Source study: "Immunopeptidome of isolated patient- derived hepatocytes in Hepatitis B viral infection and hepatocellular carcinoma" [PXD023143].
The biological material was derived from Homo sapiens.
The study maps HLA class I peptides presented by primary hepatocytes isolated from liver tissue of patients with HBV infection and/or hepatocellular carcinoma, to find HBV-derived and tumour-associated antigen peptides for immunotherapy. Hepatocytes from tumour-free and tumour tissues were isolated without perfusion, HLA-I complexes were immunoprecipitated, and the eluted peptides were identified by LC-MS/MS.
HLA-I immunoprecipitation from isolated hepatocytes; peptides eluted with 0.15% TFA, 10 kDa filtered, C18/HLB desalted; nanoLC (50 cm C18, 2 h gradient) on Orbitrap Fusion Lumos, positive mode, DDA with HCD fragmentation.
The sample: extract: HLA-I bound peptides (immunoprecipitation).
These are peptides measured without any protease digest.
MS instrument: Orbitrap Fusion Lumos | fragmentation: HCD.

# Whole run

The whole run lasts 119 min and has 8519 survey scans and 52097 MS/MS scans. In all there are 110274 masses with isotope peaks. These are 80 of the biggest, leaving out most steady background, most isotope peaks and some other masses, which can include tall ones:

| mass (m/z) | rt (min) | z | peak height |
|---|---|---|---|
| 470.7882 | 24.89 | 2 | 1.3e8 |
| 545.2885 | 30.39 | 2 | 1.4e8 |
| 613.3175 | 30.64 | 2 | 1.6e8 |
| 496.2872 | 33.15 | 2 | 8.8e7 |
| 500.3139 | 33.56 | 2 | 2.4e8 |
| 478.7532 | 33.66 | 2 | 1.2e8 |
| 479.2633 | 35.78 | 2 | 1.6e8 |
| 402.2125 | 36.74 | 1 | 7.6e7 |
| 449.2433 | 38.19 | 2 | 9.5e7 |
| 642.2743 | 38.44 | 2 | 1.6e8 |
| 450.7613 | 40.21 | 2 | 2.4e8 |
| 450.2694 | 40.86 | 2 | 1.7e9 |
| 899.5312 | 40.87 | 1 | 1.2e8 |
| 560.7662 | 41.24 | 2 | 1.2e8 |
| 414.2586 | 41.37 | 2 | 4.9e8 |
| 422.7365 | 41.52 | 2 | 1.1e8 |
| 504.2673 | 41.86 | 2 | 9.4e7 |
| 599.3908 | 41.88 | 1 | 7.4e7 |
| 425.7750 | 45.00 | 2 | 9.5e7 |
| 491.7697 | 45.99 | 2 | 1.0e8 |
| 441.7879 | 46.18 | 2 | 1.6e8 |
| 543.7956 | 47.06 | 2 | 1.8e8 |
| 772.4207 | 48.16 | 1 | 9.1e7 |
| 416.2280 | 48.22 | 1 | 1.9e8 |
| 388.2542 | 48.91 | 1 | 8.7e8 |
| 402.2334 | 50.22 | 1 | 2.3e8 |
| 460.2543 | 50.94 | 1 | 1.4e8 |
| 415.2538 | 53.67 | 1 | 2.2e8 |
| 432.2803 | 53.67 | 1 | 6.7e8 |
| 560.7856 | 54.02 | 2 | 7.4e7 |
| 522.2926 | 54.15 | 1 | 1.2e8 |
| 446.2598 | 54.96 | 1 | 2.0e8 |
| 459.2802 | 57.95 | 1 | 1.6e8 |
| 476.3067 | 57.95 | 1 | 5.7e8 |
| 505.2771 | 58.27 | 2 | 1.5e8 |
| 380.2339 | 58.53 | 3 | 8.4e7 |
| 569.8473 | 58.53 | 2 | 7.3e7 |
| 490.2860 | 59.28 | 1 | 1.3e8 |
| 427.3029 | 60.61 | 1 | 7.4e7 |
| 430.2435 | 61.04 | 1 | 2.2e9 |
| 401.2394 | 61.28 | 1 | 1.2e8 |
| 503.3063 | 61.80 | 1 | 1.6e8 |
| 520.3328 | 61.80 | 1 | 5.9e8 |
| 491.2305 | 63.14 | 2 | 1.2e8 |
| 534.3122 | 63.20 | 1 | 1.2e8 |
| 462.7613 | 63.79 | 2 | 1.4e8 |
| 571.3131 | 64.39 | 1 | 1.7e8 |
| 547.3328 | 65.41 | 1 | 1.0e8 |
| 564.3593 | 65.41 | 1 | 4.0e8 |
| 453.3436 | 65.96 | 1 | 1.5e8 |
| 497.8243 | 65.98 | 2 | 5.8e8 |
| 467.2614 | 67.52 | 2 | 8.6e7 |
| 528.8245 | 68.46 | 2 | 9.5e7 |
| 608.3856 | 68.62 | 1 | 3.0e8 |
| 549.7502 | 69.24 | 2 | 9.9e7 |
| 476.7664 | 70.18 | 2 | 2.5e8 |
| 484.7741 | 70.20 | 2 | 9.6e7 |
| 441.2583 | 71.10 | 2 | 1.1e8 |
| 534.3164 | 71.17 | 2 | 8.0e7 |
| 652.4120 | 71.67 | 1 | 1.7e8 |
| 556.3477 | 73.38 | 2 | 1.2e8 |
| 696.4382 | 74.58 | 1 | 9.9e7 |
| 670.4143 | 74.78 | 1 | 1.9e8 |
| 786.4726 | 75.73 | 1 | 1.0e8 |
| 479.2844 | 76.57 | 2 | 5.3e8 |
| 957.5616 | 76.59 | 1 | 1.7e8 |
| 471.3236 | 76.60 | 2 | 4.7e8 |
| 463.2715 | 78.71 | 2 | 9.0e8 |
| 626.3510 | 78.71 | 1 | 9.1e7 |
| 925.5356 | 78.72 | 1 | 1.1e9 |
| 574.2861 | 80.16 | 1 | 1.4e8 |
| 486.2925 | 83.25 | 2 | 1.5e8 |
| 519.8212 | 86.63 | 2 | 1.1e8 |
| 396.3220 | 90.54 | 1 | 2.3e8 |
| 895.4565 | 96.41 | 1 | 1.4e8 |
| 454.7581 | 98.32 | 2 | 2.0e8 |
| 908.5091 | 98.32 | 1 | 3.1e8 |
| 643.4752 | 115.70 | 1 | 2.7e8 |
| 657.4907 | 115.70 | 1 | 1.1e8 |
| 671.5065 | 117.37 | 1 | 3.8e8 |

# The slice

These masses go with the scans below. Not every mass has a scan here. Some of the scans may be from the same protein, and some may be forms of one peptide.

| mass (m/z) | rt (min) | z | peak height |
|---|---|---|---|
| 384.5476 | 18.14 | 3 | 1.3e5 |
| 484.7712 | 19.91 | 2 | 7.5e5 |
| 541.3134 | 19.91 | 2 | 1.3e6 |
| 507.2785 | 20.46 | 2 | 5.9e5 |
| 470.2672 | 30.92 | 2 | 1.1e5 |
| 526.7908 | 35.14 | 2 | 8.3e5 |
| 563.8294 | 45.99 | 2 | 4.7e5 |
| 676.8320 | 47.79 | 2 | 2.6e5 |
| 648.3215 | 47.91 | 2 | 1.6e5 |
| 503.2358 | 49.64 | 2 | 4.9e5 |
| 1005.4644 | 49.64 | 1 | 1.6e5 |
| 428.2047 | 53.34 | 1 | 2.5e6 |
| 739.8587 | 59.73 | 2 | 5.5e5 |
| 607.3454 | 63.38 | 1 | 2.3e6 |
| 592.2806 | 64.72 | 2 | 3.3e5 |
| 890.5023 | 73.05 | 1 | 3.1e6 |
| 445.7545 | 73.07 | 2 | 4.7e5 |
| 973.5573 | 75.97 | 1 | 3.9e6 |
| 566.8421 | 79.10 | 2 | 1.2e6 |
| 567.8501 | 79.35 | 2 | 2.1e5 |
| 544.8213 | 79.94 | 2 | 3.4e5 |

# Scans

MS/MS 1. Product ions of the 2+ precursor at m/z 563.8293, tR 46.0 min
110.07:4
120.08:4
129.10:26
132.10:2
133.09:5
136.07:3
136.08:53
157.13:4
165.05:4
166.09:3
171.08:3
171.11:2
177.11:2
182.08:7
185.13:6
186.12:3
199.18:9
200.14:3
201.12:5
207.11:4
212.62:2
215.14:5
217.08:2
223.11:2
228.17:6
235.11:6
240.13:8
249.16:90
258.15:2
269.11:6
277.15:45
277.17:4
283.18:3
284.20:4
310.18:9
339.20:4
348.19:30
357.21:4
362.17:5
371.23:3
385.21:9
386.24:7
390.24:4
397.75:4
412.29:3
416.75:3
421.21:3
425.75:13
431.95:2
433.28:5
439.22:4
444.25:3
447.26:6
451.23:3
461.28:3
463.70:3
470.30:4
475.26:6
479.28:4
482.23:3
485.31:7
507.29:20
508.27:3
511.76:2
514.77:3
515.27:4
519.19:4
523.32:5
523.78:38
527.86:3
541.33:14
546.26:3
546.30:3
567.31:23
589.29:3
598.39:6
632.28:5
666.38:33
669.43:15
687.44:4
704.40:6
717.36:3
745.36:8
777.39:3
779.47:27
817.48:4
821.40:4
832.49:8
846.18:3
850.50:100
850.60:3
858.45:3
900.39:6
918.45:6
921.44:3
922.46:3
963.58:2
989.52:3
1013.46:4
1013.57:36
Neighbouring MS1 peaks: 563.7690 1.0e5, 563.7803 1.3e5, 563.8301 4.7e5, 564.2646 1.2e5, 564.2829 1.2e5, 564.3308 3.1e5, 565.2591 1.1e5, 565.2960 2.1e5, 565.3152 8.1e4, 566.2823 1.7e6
Matched peaks:
mz,ion
182.08,y1 +Y
310.18,y2 +K
439.22,y3 +E
567.31,y4 +K
666.38,y5 +V
779.47,y6 +I
390.24,y6^2+
850.50,y7 +A
425.75,y7^2+
1013.57,y8 +Y
507.29,y8^2+
277.15,b2 +IY
348.19,b3 +A
461.28,b4 +I
817.48,b7 +VKE
421.21,y3-H2O
832.49,y7-H2O
416.75,y7-H2O^2+
249.16,a2
433.28,a4
157.13,int(AI-CO)
185.13,int(AI)
207.11,int(YA-CO)
228.17,int(VK)
235.11,int(YA)
240.13,int(KE-H2O)
258.15,int(KE)
284.20,int(AIV)
339.20,int(VKE-H2O)
357.21,int(VKE)
386.24,int(KEK)
412.29,int(AIVK)
447.26,int(YAIV)
470.30,int(IVKE)
485.31,int(VKEK)
136.08,immonium Y
Ranking: {"IYAIVKEKY": "99%"}

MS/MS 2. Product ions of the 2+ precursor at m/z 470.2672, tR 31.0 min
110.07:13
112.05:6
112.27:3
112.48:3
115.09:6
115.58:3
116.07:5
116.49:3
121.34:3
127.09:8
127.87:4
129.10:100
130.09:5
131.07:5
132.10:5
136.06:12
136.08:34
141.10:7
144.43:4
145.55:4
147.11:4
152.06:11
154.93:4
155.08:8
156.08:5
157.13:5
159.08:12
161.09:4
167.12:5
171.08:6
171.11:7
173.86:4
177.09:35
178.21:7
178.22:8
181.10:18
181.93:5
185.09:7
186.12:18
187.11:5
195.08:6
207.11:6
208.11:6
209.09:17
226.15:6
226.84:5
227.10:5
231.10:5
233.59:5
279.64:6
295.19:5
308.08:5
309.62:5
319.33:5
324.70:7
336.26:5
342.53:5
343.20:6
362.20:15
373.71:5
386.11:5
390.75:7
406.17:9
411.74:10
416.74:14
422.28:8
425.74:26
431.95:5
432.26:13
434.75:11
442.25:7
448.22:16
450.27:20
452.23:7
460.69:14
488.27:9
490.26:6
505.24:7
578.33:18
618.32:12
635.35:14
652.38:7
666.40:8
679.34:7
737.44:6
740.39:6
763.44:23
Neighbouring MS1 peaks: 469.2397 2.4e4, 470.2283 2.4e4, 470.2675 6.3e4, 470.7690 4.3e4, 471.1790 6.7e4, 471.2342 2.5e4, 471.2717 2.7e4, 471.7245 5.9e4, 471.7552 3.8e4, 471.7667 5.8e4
Matched peaks:
mz,ion
177.09,y2 +SA
362.20,y4 +GK
490.26,y5 +Q
209.09,b2 +[-17.0265]-QP
450.27,b4 +KL
578.33,b5 +Q
635.35,b6 +G
763.44,b7 +K
425.74,b8^2+ +S
159.08,y2-H2O
432.26,b4-H2O
618.32,b6-NH3
373.71,b7-NH3^2+
416.74,b8-H2O^2+
181.10,a2
422.28,a4
Ranking: {"[-17.0265]-QPKLQGKSA": "99%"}

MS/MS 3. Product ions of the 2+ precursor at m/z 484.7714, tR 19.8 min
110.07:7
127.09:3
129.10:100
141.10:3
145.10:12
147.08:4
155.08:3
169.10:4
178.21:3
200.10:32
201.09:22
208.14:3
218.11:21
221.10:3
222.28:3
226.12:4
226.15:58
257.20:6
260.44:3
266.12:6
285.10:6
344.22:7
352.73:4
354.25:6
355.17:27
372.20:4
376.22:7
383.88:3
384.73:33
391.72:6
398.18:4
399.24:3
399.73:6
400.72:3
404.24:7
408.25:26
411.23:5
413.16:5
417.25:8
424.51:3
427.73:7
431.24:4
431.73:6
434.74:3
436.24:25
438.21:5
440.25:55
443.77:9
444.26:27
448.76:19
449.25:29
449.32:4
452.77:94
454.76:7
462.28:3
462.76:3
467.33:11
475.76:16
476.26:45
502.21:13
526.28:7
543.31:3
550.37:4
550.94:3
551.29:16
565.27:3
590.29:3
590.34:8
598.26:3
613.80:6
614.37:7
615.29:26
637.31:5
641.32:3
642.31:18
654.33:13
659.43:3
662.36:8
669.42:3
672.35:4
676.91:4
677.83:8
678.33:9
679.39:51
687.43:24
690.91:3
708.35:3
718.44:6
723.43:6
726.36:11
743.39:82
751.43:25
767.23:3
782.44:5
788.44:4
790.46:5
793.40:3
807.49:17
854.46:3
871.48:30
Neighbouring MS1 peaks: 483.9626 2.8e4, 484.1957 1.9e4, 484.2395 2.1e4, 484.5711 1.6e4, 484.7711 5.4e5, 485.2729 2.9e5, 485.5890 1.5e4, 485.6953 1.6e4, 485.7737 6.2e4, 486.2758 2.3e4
Matched peaks:
mz,ion
218.11,y2 +QA
355.17,y3 +H
502.21,y4 +M[+15.9949]
615.29,y5 +L
743.39,y6 +K
372.20,y6^2+
871.48,y7 +K
436.24,y7^2+
226.15,b2 +PK
354.25,b3 +K
467.33,b4 +L
614.37,b5 +M[+15.9949]
751.43,b6 +H
376.22,b6^2+
440.25,b7^2+ +Q
200.10,y2-H2O
201.09,y2-NH3
438.21,y4-CH4SO
551.29,y5-CH4SO
598.26,y5-NH3
679.39,y6-CH4SO
726.36,y6-NH3
807.49,y7-CH4SO
854.46,y7-NH3
404.24,y7-CH4SO^2+
427.73,y7-NH3^2+
208.14,b2-H2O
449.32,b4-H2O
550.37,b5-CH4SO
687.43,b6-CH4SO
431.24,b7-H2O^2+
431.73,b7-NH3^2+
723.43,a6
452.77,p-CH4SO^2+
475.76,p-H2O^2+
476.26,p-NH3^2+
257.20,int(KK)
266.12,int(HQ)
285.10,int(M[+15.9949]H)
398.18,int(LM[+15.9949]H)
413.16,int(M[+15.9949]HQ)
526.28,int(KLM[+15.9949]H)
110.07,immonium H
Ranking: {"PKKLM[+15.9949]HQA": "99%"}

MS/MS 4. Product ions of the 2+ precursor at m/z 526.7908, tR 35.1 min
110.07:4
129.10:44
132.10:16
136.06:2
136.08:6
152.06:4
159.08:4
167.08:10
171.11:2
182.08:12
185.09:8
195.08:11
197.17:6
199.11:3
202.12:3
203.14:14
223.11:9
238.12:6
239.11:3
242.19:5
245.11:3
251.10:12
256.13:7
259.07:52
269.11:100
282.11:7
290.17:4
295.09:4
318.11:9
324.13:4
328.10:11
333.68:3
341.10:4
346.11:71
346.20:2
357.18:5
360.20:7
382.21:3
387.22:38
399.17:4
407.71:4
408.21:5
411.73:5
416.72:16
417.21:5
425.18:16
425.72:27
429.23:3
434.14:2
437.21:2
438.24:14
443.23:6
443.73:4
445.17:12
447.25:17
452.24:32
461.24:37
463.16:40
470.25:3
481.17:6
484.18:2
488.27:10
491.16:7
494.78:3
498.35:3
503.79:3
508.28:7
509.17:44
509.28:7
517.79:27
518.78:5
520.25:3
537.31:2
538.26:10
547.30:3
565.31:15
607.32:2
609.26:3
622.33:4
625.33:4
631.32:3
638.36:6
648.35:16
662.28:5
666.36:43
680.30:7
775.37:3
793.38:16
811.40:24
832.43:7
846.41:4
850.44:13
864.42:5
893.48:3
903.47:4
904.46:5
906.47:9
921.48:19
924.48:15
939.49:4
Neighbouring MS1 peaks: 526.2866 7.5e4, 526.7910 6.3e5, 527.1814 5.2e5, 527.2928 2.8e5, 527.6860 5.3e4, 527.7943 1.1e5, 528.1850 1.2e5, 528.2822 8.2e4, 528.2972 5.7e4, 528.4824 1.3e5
Matched peaks:
mz,ion
132.10,y1 +L
203.14,y2 +A
290.17,y3 +S
387.22,y4 +P
488.27,y5 +T
625.33,y6 +H
811.40,y8 +GE
924.48,y9 +I
242.19,b2 +KI
565.31,b5 +GEH
666.36,b6 +T
333.68,b6^2+
382.21,b7^2+ +P
850.44,b8 +S
425.72,b8^2+
921.48,b9 +A
461.24,b9^2+
607.32,y6-H2O
793.38,y8-H2O
906.47,y9-H2O
547.30,b5-H2O
648.35,b6-H2O
832.43,b8-H2O
416.72,b8-H2O^2+
417.21,b8-NH3^2+
903.47,b9-H2O
452.24,b9-H2O^2+
537.31,a5
638.36,a6
893.48,a9
517.79,p-H2O^2+
238.12,int(PSA-H2O)
256.13,int(PSA)
324.13,int(GEH)
357.18,int(TPSA)
425.18,int(GEHT)
437.21,int(IGEH)
110.07,immonium H
Ranking: {"KIGEHTPSAL": "99%"}

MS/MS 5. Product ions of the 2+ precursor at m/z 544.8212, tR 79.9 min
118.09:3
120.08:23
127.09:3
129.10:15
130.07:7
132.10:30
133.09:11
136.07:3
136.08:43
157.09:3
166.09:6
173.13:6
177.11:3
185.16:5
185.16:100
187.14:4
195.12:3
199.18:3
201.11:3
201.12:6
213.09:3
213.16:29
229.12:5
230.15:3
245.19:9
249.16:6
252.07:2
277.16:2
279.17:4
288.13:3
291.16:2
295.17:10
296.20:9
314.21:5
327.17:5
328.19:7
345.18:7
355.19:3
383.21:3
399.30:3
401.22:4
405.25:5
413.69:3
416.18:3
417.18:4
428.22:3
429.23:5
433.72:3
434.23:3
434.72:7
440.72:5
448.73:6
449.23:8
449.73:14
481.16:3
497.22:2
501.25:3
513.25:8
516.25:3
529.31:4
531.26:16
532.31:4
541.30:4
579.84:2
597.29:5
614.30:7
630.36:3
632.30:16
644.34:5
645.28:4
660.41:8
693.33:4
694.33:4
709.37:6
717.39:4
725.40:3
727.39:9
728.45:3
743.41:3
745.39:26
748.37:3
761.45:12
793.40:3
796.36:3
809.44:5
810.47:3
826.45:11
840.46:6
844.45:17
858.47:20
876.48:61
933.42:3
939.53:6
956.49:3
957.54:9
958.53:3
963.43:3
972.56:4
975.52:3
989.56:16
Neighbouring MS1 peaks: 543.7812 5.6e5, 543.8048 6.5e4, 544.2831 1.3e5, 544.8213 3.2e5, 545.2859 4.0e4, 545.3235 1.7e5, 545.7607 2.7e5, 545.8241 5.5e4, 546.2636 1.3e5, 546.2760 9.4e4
Matched peaks:
mz,ion
132.10,y1 +L
245.19,y2 +L
532.31,y4 +WT
660.41,y5 +K
761.45,y6 +T
876.48,y7 +D
989.56,y8 +L
213.16,b2 +VL
328.19,b3 +D
429.23,b4 +T
279.17,b5^2+ +K
743.41,b6 +W
844.45,b7 +T
957.54,b8 +L
858.47,y7-H2O
725.40,b6-H2O
826.45,b7-H2O
939.53,b8-H2O
185.16,a2
201.12,int(LD-CO)
229.12,int(LD)
230.15,int(TK)
288.13,int(WT)
327.17,int(DTK-H2O)
345.18,int(DTK)
383.21,int(WTL-H2O)
401.22,int(WTL)
531.26,int(DTKW)
Ranking: {"VLDTKWTLL": "99%"}

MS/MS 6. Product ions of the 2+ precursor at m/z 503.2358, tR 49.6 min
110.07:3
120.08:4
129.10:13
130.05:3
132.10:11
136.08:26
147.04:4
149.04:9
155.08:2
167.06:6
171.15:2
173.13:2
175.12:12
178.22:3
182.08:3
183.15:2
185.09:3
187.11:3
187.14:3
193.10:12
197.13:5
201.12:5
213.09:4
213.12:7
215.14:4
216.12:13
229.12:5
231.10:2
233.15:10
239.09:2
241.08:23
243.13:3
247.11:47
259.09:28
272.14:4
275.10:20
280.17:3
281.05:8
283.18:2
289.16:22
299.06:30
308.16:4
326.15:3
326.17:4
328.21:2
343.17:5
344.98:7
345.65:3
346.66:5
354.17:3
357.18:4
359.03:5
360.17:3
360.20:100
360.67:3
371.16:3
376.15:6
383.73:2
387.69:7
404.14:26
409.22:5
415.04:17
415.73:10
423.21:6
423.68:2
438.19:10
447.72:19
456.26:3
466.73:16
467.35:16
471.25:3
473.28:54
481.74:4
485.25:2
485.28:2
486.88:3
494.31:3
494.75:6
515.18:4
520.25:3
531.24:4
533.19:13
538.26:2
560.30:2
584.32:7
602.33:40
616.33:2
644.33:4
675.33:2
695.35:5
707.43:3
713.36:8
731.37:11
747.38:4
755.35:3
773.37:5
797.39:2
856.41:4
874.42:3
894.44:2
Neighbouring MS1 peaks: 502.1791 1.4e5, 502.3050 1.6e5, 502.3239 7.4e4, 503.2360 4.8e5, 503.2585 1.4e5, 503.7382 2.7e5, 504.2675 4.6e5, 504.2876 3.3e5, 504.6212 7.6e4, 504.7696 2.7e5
Matched peaks:
mz,ion
175.12,y1 +R
289.16,y2 +N
360.20,y3 +A
473.28,y4 +I
602.33,y5 +E
731.37,y6 +E
894.44,y7 +Y
447.72,y7^2+
275.10,b2 +[-17.0265]-QY
404.14,b3 +E
533.19,b4 +E
272.14,y2-NH3
343.17,y3-NH3
456.26,y4-NH3
584.32,y5-H2O
713.36,y6-H2O
357.18,y6-H2O^2+
515.18,b4-H2O
247.11,a2
376.15,a3
215.14,int(EI-CO)
231.10,int(EE-CO)
241.08,int(EE-H2O)
243.13,int(EI)
259.09,int(EE)
136.08,immonium Y
Ranking: {"[-17.0265]-QYEEIANR": "99%"}

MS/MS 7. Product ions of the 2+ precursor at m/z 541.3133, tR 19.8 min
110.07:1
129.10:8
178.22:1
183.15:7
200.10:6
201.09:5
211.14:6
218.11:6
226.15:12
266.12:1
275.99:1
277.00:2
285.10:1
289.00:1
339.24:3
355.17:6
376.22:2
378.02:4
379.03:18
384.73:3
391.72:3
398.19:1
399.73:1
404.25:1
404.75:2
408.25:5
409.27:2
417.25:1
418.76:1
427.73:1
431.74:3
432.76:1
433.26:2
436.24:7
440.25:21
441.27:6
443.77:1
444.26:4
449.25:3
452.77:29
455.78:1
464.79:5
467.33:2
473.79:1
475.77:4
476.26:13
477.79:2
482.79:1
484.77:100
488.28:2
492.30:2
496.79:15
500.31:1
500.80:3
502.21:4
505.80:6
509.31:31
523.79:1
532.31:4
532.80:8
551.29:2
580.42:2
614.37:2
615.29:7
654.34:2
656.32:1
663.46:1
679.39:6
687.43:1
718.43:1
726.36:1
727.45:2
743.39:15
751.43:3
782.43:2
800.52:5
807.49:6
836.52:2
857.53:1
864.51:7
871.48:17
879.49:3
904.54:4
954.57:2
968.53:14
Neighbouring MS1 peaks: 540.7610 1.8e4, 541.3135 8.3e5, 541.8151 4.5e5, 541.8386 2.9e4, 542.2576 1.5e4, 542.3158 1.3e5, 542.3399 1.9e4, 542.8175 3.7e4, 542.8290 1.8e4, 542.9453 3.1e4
Against scan 3, this peptide measures about 113.08 Da heavier. Recurring here: scan 3's y2, y3, y4, y5, y6, y7 and y7^2+. Moved by the same mass: that scan's b2 to 339.24 (b3 here), b3 to 467.33 (b4 here), b4 to 580.42 (b5 here), b5 to 727.45 (b6 here), b6 to 864.51 (b7 here).
Matched peaks:
mz,ion
218.11,y2 +QA
355.17,y3 +H
502.21,y4 +M[+15.9949]
615.29,y5 +L
743.39,y6 +K
871.48,y7 +K
436.24,y7^2+
968.53,y8 +P
484.77,y8^2+
211.14,b2 +IP
339.24,b3 +K
467.33,b4 +K
580.42,b5 +L
727.45,b6 +M[+15.9949]
864.51,b7 +H
432.76,b7^2+
496.79,b8^2+ +Q
200.10,y2-H2O
201.09,y2-NH3
551.29,y5-CH4SO
679.39,y6-CH4SO
726.36,y6-NH3
807.49,y7-CH4SO
404.25,y7-CH4SO^2+
427.73,y7-NH3^2+
904.54,y8-CH4SO
452.77,y8-CH4SO^2+
476.26,y8-NH3^2+
663.46,b6-CH4SO
800.52,b7-CH4SO
488.28,b8-NH3^2+
183.15,a2
836.52,a7
509.31,p-CH4SO^2+
532.31,p-H2O^2+
532.80,p-NH3^2+
226.15,int(PK)
266.12,int(HQ)
285.10,int(M[+15.9949]H)
398.19,int(LM[+15.9949]H)
614.37,int(PKKLM[+15.9949])
751.43,int(PKKLM[+15.9949]H)
110.07,immonium H
Ranking: {"IPKKLM[+15.9949]HQA": "99%"}

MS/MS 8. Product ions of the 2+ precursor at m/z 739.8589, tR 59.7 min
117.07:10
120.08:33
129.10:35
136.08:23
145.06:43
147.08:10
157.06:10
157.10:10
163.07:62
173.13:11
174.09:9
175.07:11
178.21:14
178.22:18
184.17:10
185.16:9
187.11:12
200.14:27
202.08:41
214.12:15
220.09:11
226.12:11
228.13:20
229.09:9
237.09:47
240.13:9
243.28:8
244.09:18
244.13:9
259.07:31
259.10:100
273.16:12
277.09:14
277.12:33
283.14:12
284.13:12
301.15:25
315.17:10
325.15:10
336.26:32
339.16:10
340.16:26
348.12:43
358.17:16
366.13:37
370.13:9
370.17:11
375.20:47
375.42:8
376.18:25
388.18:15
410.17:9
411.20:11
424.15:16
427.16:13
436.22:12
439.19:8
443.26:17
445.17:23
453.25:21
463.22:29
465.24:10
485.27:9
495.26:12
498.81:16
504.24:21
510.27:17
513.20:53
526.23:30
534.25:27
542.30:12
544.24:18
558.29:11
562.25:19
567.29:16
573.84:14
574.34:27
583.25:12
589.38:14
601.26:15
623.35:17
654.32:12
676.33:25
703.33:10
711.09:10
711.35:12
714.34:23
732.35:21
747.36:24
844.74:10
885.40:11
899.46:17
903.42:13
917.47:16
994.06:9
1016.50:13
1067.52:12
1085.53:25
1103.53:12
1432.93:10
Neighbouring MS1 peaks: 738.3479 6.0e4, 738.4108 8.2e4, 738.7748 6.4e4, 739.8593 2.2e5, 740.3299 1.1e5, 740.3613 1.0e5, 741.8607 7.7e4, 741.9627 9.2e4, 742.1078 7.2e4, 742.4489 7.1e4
Matched peaks:
mz,ion
163.07,y2 +SG
220.09,y3 +G
277.12,y4 +G
376.18,y5 +V
463.22,y6 +S
747.36,y10
917.47,y12 +GL
175.07,b2 +SS
562.25,b7
732.35,b9 +GL
903.42,b12 +GGG
1016.50,b13 +L
1103.53,b14 +S
145.06,y2-H2O
202.08,y3-H2O
259.10,y4-H2O
358.17,y5-H2O
558.29,y7-H2O
899.46,y12-H2O
157.06,b2-H2O
244.09,b3-H2O
445.17,b6-H2O
544.24,b7-H2O
601.26,b8-H2O
714.34,b9-H2O
885.40,b12-H2O
1085.53,b14-H2O
147.08,a2
534.25,a7
214.12,int(GGV)
226.12,int(SVG-H2O)
228.13,int(GLG)
244.13,int(SVG)
301.15,int(SGGV)
315.17,int(GGLS)
Ranking: {"SSSSGGVGLGGGLSVGGSG": "99%"}

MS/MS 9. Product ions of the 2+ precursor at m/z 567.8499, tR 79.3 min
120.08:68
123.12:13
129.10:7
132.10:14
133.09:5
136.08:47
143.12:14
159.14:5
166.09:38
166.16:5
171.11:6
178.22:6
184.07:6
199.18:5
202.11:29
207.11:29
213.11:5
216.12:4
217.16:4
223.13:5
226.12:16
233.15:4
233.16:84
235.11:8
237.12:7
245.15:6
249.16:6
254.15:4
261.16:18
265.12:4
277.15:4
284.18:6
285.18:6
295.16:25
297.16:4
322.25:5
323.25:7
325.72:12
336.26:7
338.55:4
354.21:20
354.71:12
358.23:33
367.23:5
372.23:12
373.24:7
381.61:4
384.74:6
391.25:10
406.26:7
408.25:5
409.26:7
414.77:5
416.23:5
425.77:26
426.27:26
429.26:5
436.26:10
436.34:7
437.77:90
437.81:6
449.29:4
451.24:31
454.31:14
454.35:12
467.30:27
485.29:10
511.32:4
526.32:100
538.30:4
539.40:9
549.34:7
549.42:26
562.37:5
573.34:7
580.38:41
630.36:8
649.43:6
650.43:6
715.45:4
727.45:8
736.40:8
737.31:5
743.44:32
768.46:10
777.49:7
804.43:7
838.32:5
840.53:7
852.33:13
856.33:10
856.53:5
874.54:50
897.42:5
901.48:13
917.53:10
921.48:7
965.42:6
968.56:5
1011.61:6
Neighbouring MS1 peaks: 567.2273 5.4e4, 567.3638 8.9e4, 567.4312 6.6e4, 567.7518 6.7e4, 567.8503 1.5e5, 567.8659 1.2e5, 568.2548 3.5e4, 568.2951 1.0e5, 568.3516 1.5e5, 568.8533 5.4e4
Matched peaks:
mz,ion
132.10,y1 +L
295.16,y2 +Y
408.25,y3 +I
649.43,y5 +KI
777.49,y6 +Q
874.54,y7 +P
437.77,y7^2+
261.16,b2 +FL
727.45,b6
840.53,b7 +I
277.15,y2-H2O
429.26,y7-NH3^2+
233.16,a2
354.21,int(PQK)
467.30,int(LPQK)
580.38,int(PQKII)
743.44,int(PQKIIY)
120.08,immonium F
136.08,immonium Y
Ranking: {"FLPQKIIYL": "99%"}

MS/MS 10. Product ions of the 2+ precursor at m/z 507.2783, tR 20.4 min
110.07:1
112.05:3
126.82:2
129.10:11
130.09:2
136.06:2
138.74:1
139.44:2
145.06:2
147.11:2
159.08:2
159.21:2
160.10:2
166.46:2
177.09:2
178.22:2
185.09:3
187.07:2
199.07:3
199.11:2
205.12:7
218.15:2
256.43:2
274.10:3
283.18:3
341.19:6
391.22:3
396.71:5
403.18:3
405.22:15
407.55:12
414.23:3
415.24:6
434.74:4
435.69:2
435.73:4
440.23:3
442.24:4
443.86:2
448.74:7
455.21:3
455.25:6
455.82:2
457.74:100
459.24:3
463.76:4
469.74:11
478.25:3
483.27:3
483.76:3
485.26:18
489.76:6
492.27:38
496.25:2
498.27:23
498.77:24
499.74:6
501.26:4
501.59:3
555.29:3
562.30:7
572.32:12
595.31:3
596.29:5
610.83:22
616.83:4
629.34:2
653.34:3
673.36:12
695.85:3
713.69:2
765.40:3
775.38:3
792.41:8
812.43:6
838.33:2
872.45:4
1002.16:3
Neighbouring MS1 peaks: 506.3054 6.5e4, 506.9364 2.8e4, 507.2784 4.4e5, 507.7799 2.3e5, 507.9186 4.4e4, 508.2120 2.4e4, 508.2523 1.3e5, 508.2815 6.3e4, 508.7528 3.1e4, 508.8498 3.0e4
Matched peaks:
mz,ion
205.12,y2 +SV
572.32,y5 +PNR
673.36,y6 +T
415.24,y7^2+ +R
463.76,y8^2+ +P
185.09,b2 +SP
341.19,b3 +R
442.24,b4 +T
653.34,b6 +PN
405.22,b7^2+ +R
448.74,b8^2+ +S
555.29,y5-NH3
812.43,y7-NH3
455.25,y8-NH3^2+
792.41,b7-NH3
396.71,b7-NH3^2+
440.23,b8-NH3^2+
498.27,p-H2O^2+
498.77,p-NH3^2+
Ranking: {"SPRTPNRSV": "99%"}

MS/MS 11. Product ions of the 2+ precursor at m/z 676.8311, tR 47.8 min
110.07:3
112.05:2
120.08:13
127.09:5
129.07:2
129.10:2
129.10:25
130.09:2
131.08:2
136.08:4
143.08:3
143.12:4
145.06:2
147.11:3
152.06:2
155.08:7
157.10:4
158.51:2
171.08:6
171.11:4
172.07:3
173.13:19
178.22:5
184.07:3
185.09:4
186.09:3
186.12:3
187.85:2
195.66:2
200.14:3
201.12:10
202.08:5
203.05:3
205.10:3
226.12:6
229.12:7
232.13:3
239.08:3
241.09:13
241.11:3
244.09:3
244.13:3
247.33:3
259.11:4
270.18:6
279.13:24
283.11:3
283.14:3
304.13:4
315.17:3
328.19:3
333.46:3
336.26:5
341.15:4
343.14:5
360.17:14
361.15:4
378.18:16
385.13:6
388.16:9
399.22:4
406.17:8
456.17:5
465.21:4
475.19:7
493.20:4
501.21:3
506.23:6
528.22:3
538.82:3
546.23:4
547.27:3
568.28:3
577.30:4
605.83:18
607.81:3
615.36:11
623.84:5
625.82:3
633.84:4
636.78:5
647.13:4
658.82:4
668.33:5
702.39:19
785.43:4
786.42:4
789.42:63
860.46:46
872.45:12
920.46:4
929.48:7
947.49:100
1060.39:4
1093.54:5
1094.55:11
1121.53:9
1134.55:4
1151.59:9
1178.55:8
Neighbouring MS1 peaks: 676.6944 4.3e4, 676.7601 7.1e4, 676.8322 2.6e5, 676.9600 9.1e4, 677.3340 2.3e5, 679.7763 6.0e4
Matched peaks:
mz,ion
232.13,y3 +GVG
615.36,y7
702.39,y8 +S
789.42,y9 +S
860.46,y10 +A
947.49,y11 +S
1094.55,y12 +F
1151.59,y13 +G
202.08,b3 +GGS
259.11,b4 +G
406.17,b5 +F
493.20,b6 +S
1121.53,b13
1178.55,b14 +G
157.10,y2-H2O
929.48,y11-H2O
1134.55,y13-NH3
184.07,b3-H2O
241.09,b4-H2O
388.16,b5-H2O
475.19,b6-H2O
546.23,b7-H2O
378.18,a5
465.21,a6
1093.54,a13
143.12,int(GL-CO)
145.06,int(GS)
171.11,int(GL)
205.10,int(GF)
270.18,int(LGV)
120.08,immonium F
Ranking: {"GGSGFSASSGRGLGVG": "99%"}

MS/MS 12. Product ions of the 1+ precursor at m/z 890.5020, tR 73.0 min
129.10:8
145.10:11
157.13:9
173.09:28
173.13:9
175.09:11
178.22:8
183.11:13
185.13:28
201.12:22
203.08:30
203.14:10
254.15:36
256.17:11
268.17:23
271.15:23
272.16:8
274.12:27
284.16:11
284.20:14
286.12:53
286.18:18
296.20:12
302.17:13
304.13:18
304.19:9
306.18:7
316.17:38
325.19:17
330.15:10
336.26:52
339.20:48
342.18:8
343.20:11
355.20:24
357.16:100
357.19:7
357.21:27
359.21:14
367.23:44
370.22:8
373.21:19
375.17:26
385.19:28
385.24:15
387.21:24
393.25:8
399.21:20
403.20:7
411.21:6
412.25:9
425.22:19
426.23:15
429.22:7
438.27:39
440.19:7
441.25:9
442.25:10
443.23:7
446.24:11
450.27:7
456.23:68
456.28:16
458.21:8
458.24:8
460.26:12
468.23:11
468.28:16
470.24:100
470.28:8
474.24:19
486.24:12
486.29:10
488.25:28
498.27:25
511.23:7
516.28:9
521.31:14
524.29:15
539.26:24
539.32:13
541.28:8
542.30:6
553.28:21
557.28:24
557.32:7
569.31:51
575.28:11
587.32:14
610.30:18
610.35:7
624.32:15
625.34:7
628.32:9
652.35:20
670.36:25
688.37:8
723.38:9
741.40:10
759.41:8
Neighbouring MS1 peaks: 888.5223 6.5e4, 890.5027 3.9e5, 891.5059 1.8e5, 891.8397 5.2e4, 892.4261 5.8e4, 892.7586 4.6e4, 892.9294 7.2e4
Matched peaks:
mz,ion
203.14,y2 +AL
304.19,y3 +T
185.13,b2 +IA
316.17,b3 +M
387.21,b4 +A
488.25,b5 +T
587.32,b6 +V
688.37,b7 +T
759.41,b8 +A
286.18,y3-H2O
385.24,y4-H2O
486.29,y5-H2O
470.24,b5-H2O
569.31,b6-H2O
670.36,b7-H2O
741.40,b8-H2O
157.13,a2
359.21,a4
460.26,a5
254.15,int(ATV-H2O)
272.16,int(ATV)
274.12,int(AMA)
284.16,int(TVT-H2O)
286.12,int(MAT-H2O)
302.17,int(TVT)
304.13,int(MAT)
373.21,int(ATVT)
375.17,int(AMAT)
403.20,int(MATV)
Ranking: {"IAMATVTAL": "99%"}

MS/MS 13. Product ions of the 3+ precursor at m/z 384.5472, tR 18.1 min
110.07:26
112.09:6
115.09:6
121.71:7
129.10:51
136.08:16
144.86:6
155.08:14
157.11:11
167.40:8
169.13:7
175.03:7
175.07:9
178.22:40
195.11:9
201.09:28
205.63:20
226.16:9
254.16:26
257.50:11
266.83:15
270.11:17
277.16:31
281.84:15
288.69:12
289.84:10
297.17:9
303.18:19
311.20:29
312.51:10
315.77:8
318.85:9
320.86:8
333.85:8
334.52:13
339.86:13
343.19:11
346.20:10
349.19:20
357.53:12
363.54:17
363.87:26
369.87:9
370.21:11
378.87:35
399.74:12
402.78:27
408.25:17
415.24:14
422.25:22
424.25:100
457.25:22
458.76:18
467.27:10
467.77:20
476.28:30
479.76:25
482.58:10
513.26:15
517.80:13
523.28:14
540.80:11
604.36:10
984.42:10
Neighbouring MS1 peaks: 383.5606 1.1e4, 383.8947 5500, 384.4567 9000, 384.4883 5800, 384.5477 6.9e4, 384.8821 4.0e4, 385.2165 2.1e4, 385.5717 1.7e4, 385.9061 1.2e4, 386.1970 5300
Matched peaks:
mz,ion
254.16,b2 +RP
205.63,b3^2+ +R
424.25,b7^2+
467.77,b8^2+ +S
201.09,y2-NH3
415.24,b7-H2O^2+
458.76,b8-H2O^2+
523.28,b9-NH3^2+
378.87,p-NH3^3+
112.09,immonium R-NH3
Ranking: {"RPRPPKDSQA": "95%"}

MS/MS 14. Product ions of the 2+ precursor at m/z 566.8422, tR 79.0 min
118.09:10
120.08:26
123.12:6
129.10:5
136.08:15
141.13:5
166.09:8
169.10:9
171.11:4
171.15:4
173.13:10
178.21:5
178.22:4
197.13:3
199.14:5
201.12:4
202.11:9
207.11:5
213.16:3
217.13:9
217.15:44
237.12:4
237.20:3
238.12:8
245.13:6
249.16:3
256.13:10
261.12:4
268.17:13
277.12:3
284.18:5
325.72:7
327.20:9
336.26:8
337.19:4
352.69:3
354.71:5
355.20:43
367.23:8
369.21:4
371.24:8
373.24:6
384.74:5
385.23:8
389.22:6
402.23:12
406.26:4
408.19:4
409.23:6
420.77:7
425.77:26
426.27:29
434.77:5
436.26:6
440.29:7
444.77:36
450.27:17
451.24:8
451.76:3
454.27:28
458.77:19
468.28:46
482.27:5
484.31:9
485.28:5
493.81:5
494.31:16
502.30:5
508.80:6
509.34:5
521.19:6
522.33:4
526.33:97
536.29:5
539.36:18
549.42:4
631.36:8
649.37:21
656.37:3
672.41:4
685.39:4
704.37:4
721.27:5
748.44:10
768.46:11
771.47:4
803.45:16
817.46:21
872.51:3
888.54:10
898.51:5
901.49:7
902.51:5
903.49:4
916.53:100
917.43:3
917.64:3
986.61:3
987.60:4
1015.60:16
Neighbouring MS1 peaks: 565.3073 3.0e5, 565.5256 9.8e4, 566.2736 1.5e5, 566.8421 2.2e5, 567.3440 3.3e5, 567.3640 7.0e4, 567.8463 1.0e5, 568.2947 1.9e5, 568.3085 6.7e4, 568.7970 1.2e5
Matched peaks:
mz,ion
118.09,y1 +V
217.15,y2 +V
484.31,y5 +PAV
245.13,b2 +FP
408.19,b3 +Y
536.29,b4 +K
649.37,b5 +I
817.46,b7 +PA
409.23,b7^2+
916.53,b8 +V
458.77,b8^2+
1015.60,b9 +V
199.14,y2-H2O
631.36,b5-H2O
898.51,b8-H2O
217.13,a2
888.54,a8
987.60,a9
268.17,int(PAV)
367.23,int(PAVV)
389.22,int(PYK)
502.30,int(PYKI)
120.08,immonium F
136.08,immonium Y
Ranking: {"FPYKIPAVVV": "99%"}

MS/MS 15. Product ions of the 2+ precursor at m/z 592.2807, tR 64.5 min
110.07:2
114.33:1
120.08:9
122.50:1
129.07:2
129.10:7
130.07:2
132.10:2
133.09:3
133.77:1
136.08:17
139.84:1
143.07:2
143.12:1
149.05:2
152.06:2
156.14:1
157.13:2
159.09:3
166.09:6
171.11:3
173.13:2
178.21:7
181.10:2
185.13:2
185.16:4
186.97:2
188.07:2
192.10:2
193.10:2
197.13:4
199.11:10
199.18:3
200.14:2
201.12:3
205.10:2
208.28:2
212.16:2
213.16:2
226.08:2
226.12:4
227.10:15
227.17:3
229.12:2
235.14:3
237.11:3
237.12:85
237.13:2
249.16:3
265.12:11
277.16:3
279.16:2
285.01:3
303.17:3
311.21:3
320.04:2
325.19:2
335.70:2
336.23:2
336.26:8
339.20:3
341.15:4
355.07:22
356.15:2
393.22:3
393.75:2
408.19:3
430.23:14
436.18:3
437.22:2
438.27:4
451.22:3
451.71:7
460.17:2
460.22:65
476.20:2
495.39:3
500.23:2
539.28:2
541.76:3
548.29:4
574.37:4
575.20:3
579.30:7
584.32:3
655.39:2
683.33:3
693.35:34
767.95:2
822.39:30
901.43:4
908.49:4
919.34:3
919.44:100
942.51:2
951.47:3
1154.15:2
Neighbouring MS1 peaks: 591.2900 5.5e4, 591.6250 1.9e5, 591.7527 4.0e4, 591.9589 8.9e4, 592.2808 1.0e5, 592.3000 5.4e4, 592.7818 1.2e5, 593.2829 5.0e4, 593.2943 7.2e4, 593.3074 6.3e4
Matched peaks:
mz,ion
166.09,y1 +F
237.12,y2 +A
393.22,y3 +R
579.30,y4 +W
693.35,y5 +N
822.39,y6 +E
919.44,y7 +P
460.22,y7^2+
541.76,y8^2+ +Y
265.12,b2 +TY
901.43,y7-H2O
451.22,y7-H2O^2+
451.71,y7-NH3^2+
199.11,int(PE-CO)
227.10,int(PE)
341.15,int(PEN)
683.33,int(PENWR)
120.08,immonium F
136.08,immonium Y
159.09,immonium W
Ranking: {"TYPENWRAF": "99%"}

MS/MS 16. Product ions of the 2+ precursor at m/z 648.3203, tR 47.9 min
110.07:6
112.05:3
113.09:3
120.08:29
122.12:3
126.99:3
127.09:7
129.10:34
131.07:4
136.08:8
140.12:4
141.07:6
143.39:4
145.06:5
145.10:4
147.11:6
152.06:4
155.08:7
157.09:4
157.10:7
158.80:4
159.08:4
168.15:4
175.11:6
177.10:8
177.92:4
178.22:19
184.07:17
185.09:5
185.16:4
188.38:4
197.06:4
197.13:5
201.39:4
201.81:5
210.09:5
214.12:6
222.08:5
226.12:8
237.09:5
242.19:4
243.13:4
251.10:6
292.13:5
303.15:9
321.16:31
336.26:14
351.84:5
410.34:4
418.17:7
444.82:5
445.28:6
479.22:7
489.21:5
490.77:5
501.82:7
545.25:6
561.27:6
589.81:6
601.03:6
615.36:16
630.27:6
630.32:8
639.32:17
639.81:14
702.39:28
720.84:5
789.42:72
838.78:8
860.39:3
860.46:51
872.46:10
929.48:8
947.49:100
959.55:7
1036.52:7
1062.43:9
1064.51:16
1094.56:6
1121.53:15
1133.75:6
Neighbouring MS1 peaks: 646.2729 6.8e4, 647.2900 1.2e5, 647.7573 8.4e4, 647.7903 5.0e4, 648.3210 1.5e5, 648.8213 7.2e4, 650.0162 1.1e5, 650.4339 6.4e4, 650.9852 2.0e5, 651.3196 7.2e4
Against scan 11, the neutral mass is about 57.02 Da lighter. The peaks in common include scan 11's y7, y8, y9, y10, y11 and y12. Shifted by that mass: scan 11's b3 to 145.06 (b2 here), b13 to 1064.51 (b12 here), b14 to 1121.53 (b13 here), y3 to 175.11 (y2 here).
Matched peaks:
mz,ion
175.11,y2 +VG
615.36,y7
702.39,y8 +S
789.42,y9 +S
860.46,y10 +A
947.49,y11 +S
1094.56,y12 +F
145.06,b2 +GS
1064.51,b12
1121.53,b13 +G
561.27,b13^2+
157.10,y2-H2O
214.12,y3-H2O
929.48,y11-H2O
184.07,b3-H2O
418.17,b5-H2O
489.21,b6-H2O
1036.52,a12
639.32,p-H2O^2+
639.81,p-NH3^2+
141.07,int(SA-H2O)
159.08,int(SA)
292.13,int(SGF)
120.08,immonium F
Ranking: {"GSGFSASSGRGLGVG": "99%"}

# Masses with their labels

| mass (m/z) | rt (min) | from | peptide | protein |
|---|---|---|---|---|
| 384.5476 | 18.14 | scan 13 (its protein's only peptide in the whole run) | RPRPPKDSQA | PPARGC1B (rests on one peptide) |
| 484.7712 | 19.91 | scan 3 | PKKLM[+15.9949]HQA | TXNRD1 (or a close relative) |
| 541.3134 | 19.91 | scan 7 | IPKKLM[+15.9949]HQA | TXNRD1 (or a close relative) |
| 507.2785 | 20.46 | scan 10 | SPRTPNRSV | DYNC1LI1 |
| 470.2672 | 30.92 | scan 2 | [-17.0265]-QPKLQGKSA | NSUN2 |
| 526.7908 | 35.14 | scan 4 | KIGEHTPSAL | ALDOA |
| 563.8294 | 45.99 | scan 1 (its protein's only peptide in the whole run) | IYAIVKEKY | EBPL (rests on one peptide) |
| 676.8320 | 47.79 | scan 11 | GGSGFSASSGRGLGVG | KRT5 (or a close relative), a contaminant |
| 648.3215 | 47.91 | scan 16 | GSGFSASSGRGLGVG | KRT5 (or a close relative), a contaminant |
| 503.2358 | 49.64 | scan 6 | [-17.0265]-QYEEIANR | KRT5 (or a close relative), a contaminant |
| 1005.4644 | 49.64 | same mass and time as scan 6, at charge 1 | [-17.0265]-QYEEIANR | KRT5 (or a close relative), a contaminant |
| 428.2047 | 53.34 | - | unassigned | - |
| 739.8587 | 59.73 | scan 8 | SSSSGGVGLGGGLSVGGSG | KRT5 (or a close relative), a contaminant |
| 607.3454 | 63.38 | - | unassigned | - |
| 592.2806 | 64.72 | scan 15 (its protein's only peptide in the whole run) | TYPENWRAF | EEF1G (rests on one peptide) |
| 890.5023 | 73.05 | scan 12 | IAMATVTAL | ALDOA (or a close relative) |
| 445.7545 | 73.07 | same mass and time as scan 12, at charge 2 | IAMATVTAL | ALDOA (or a close relative) |
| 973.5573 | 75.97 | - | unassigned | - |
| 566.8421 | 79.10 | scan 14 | FPYKIPAVVV | DYNC1LI1 |
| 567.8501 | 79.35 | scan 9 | FLPQKIIYL | PSME2 |
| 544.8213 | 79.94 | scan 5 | VLDTKWTLL | KRT5 (or a close relative), a contaminant |

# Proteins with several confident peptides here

- Scans 3 and 7: 2 peptides of Thioredoxin reductase 1, cytoplasmic (TXNRD1, Q16881). These scans cover residues 215-223 of its 649 residues. Each could also come from a close relative.
- Scans 4 and 12: 2 peptides of Fructose-bisphosphate aldolase A (ALDOA, P04075). These scans cover residues 153-162 and 249-257 of its 364 residues. 1 of the peptides could also come from a close relative.
- Scans 5, 6, 8, 11 and 16: 5 peptides of Keratin, type II cytoskeletal 5 (KRT5, P13647), a common contaminant. These scans cover residues 195-203, 345-352 and 534-564 of its 590 residues. 1 of the peptides could also come from a close relative.
- Scans 10 and 14: 2 peptides of Cytoplasmic dynein 1 light intermediate chain 1 (DYNC1LI1, Q9Y6G9). These scans cover residues 307-316 and 405-413 of its 523 residues.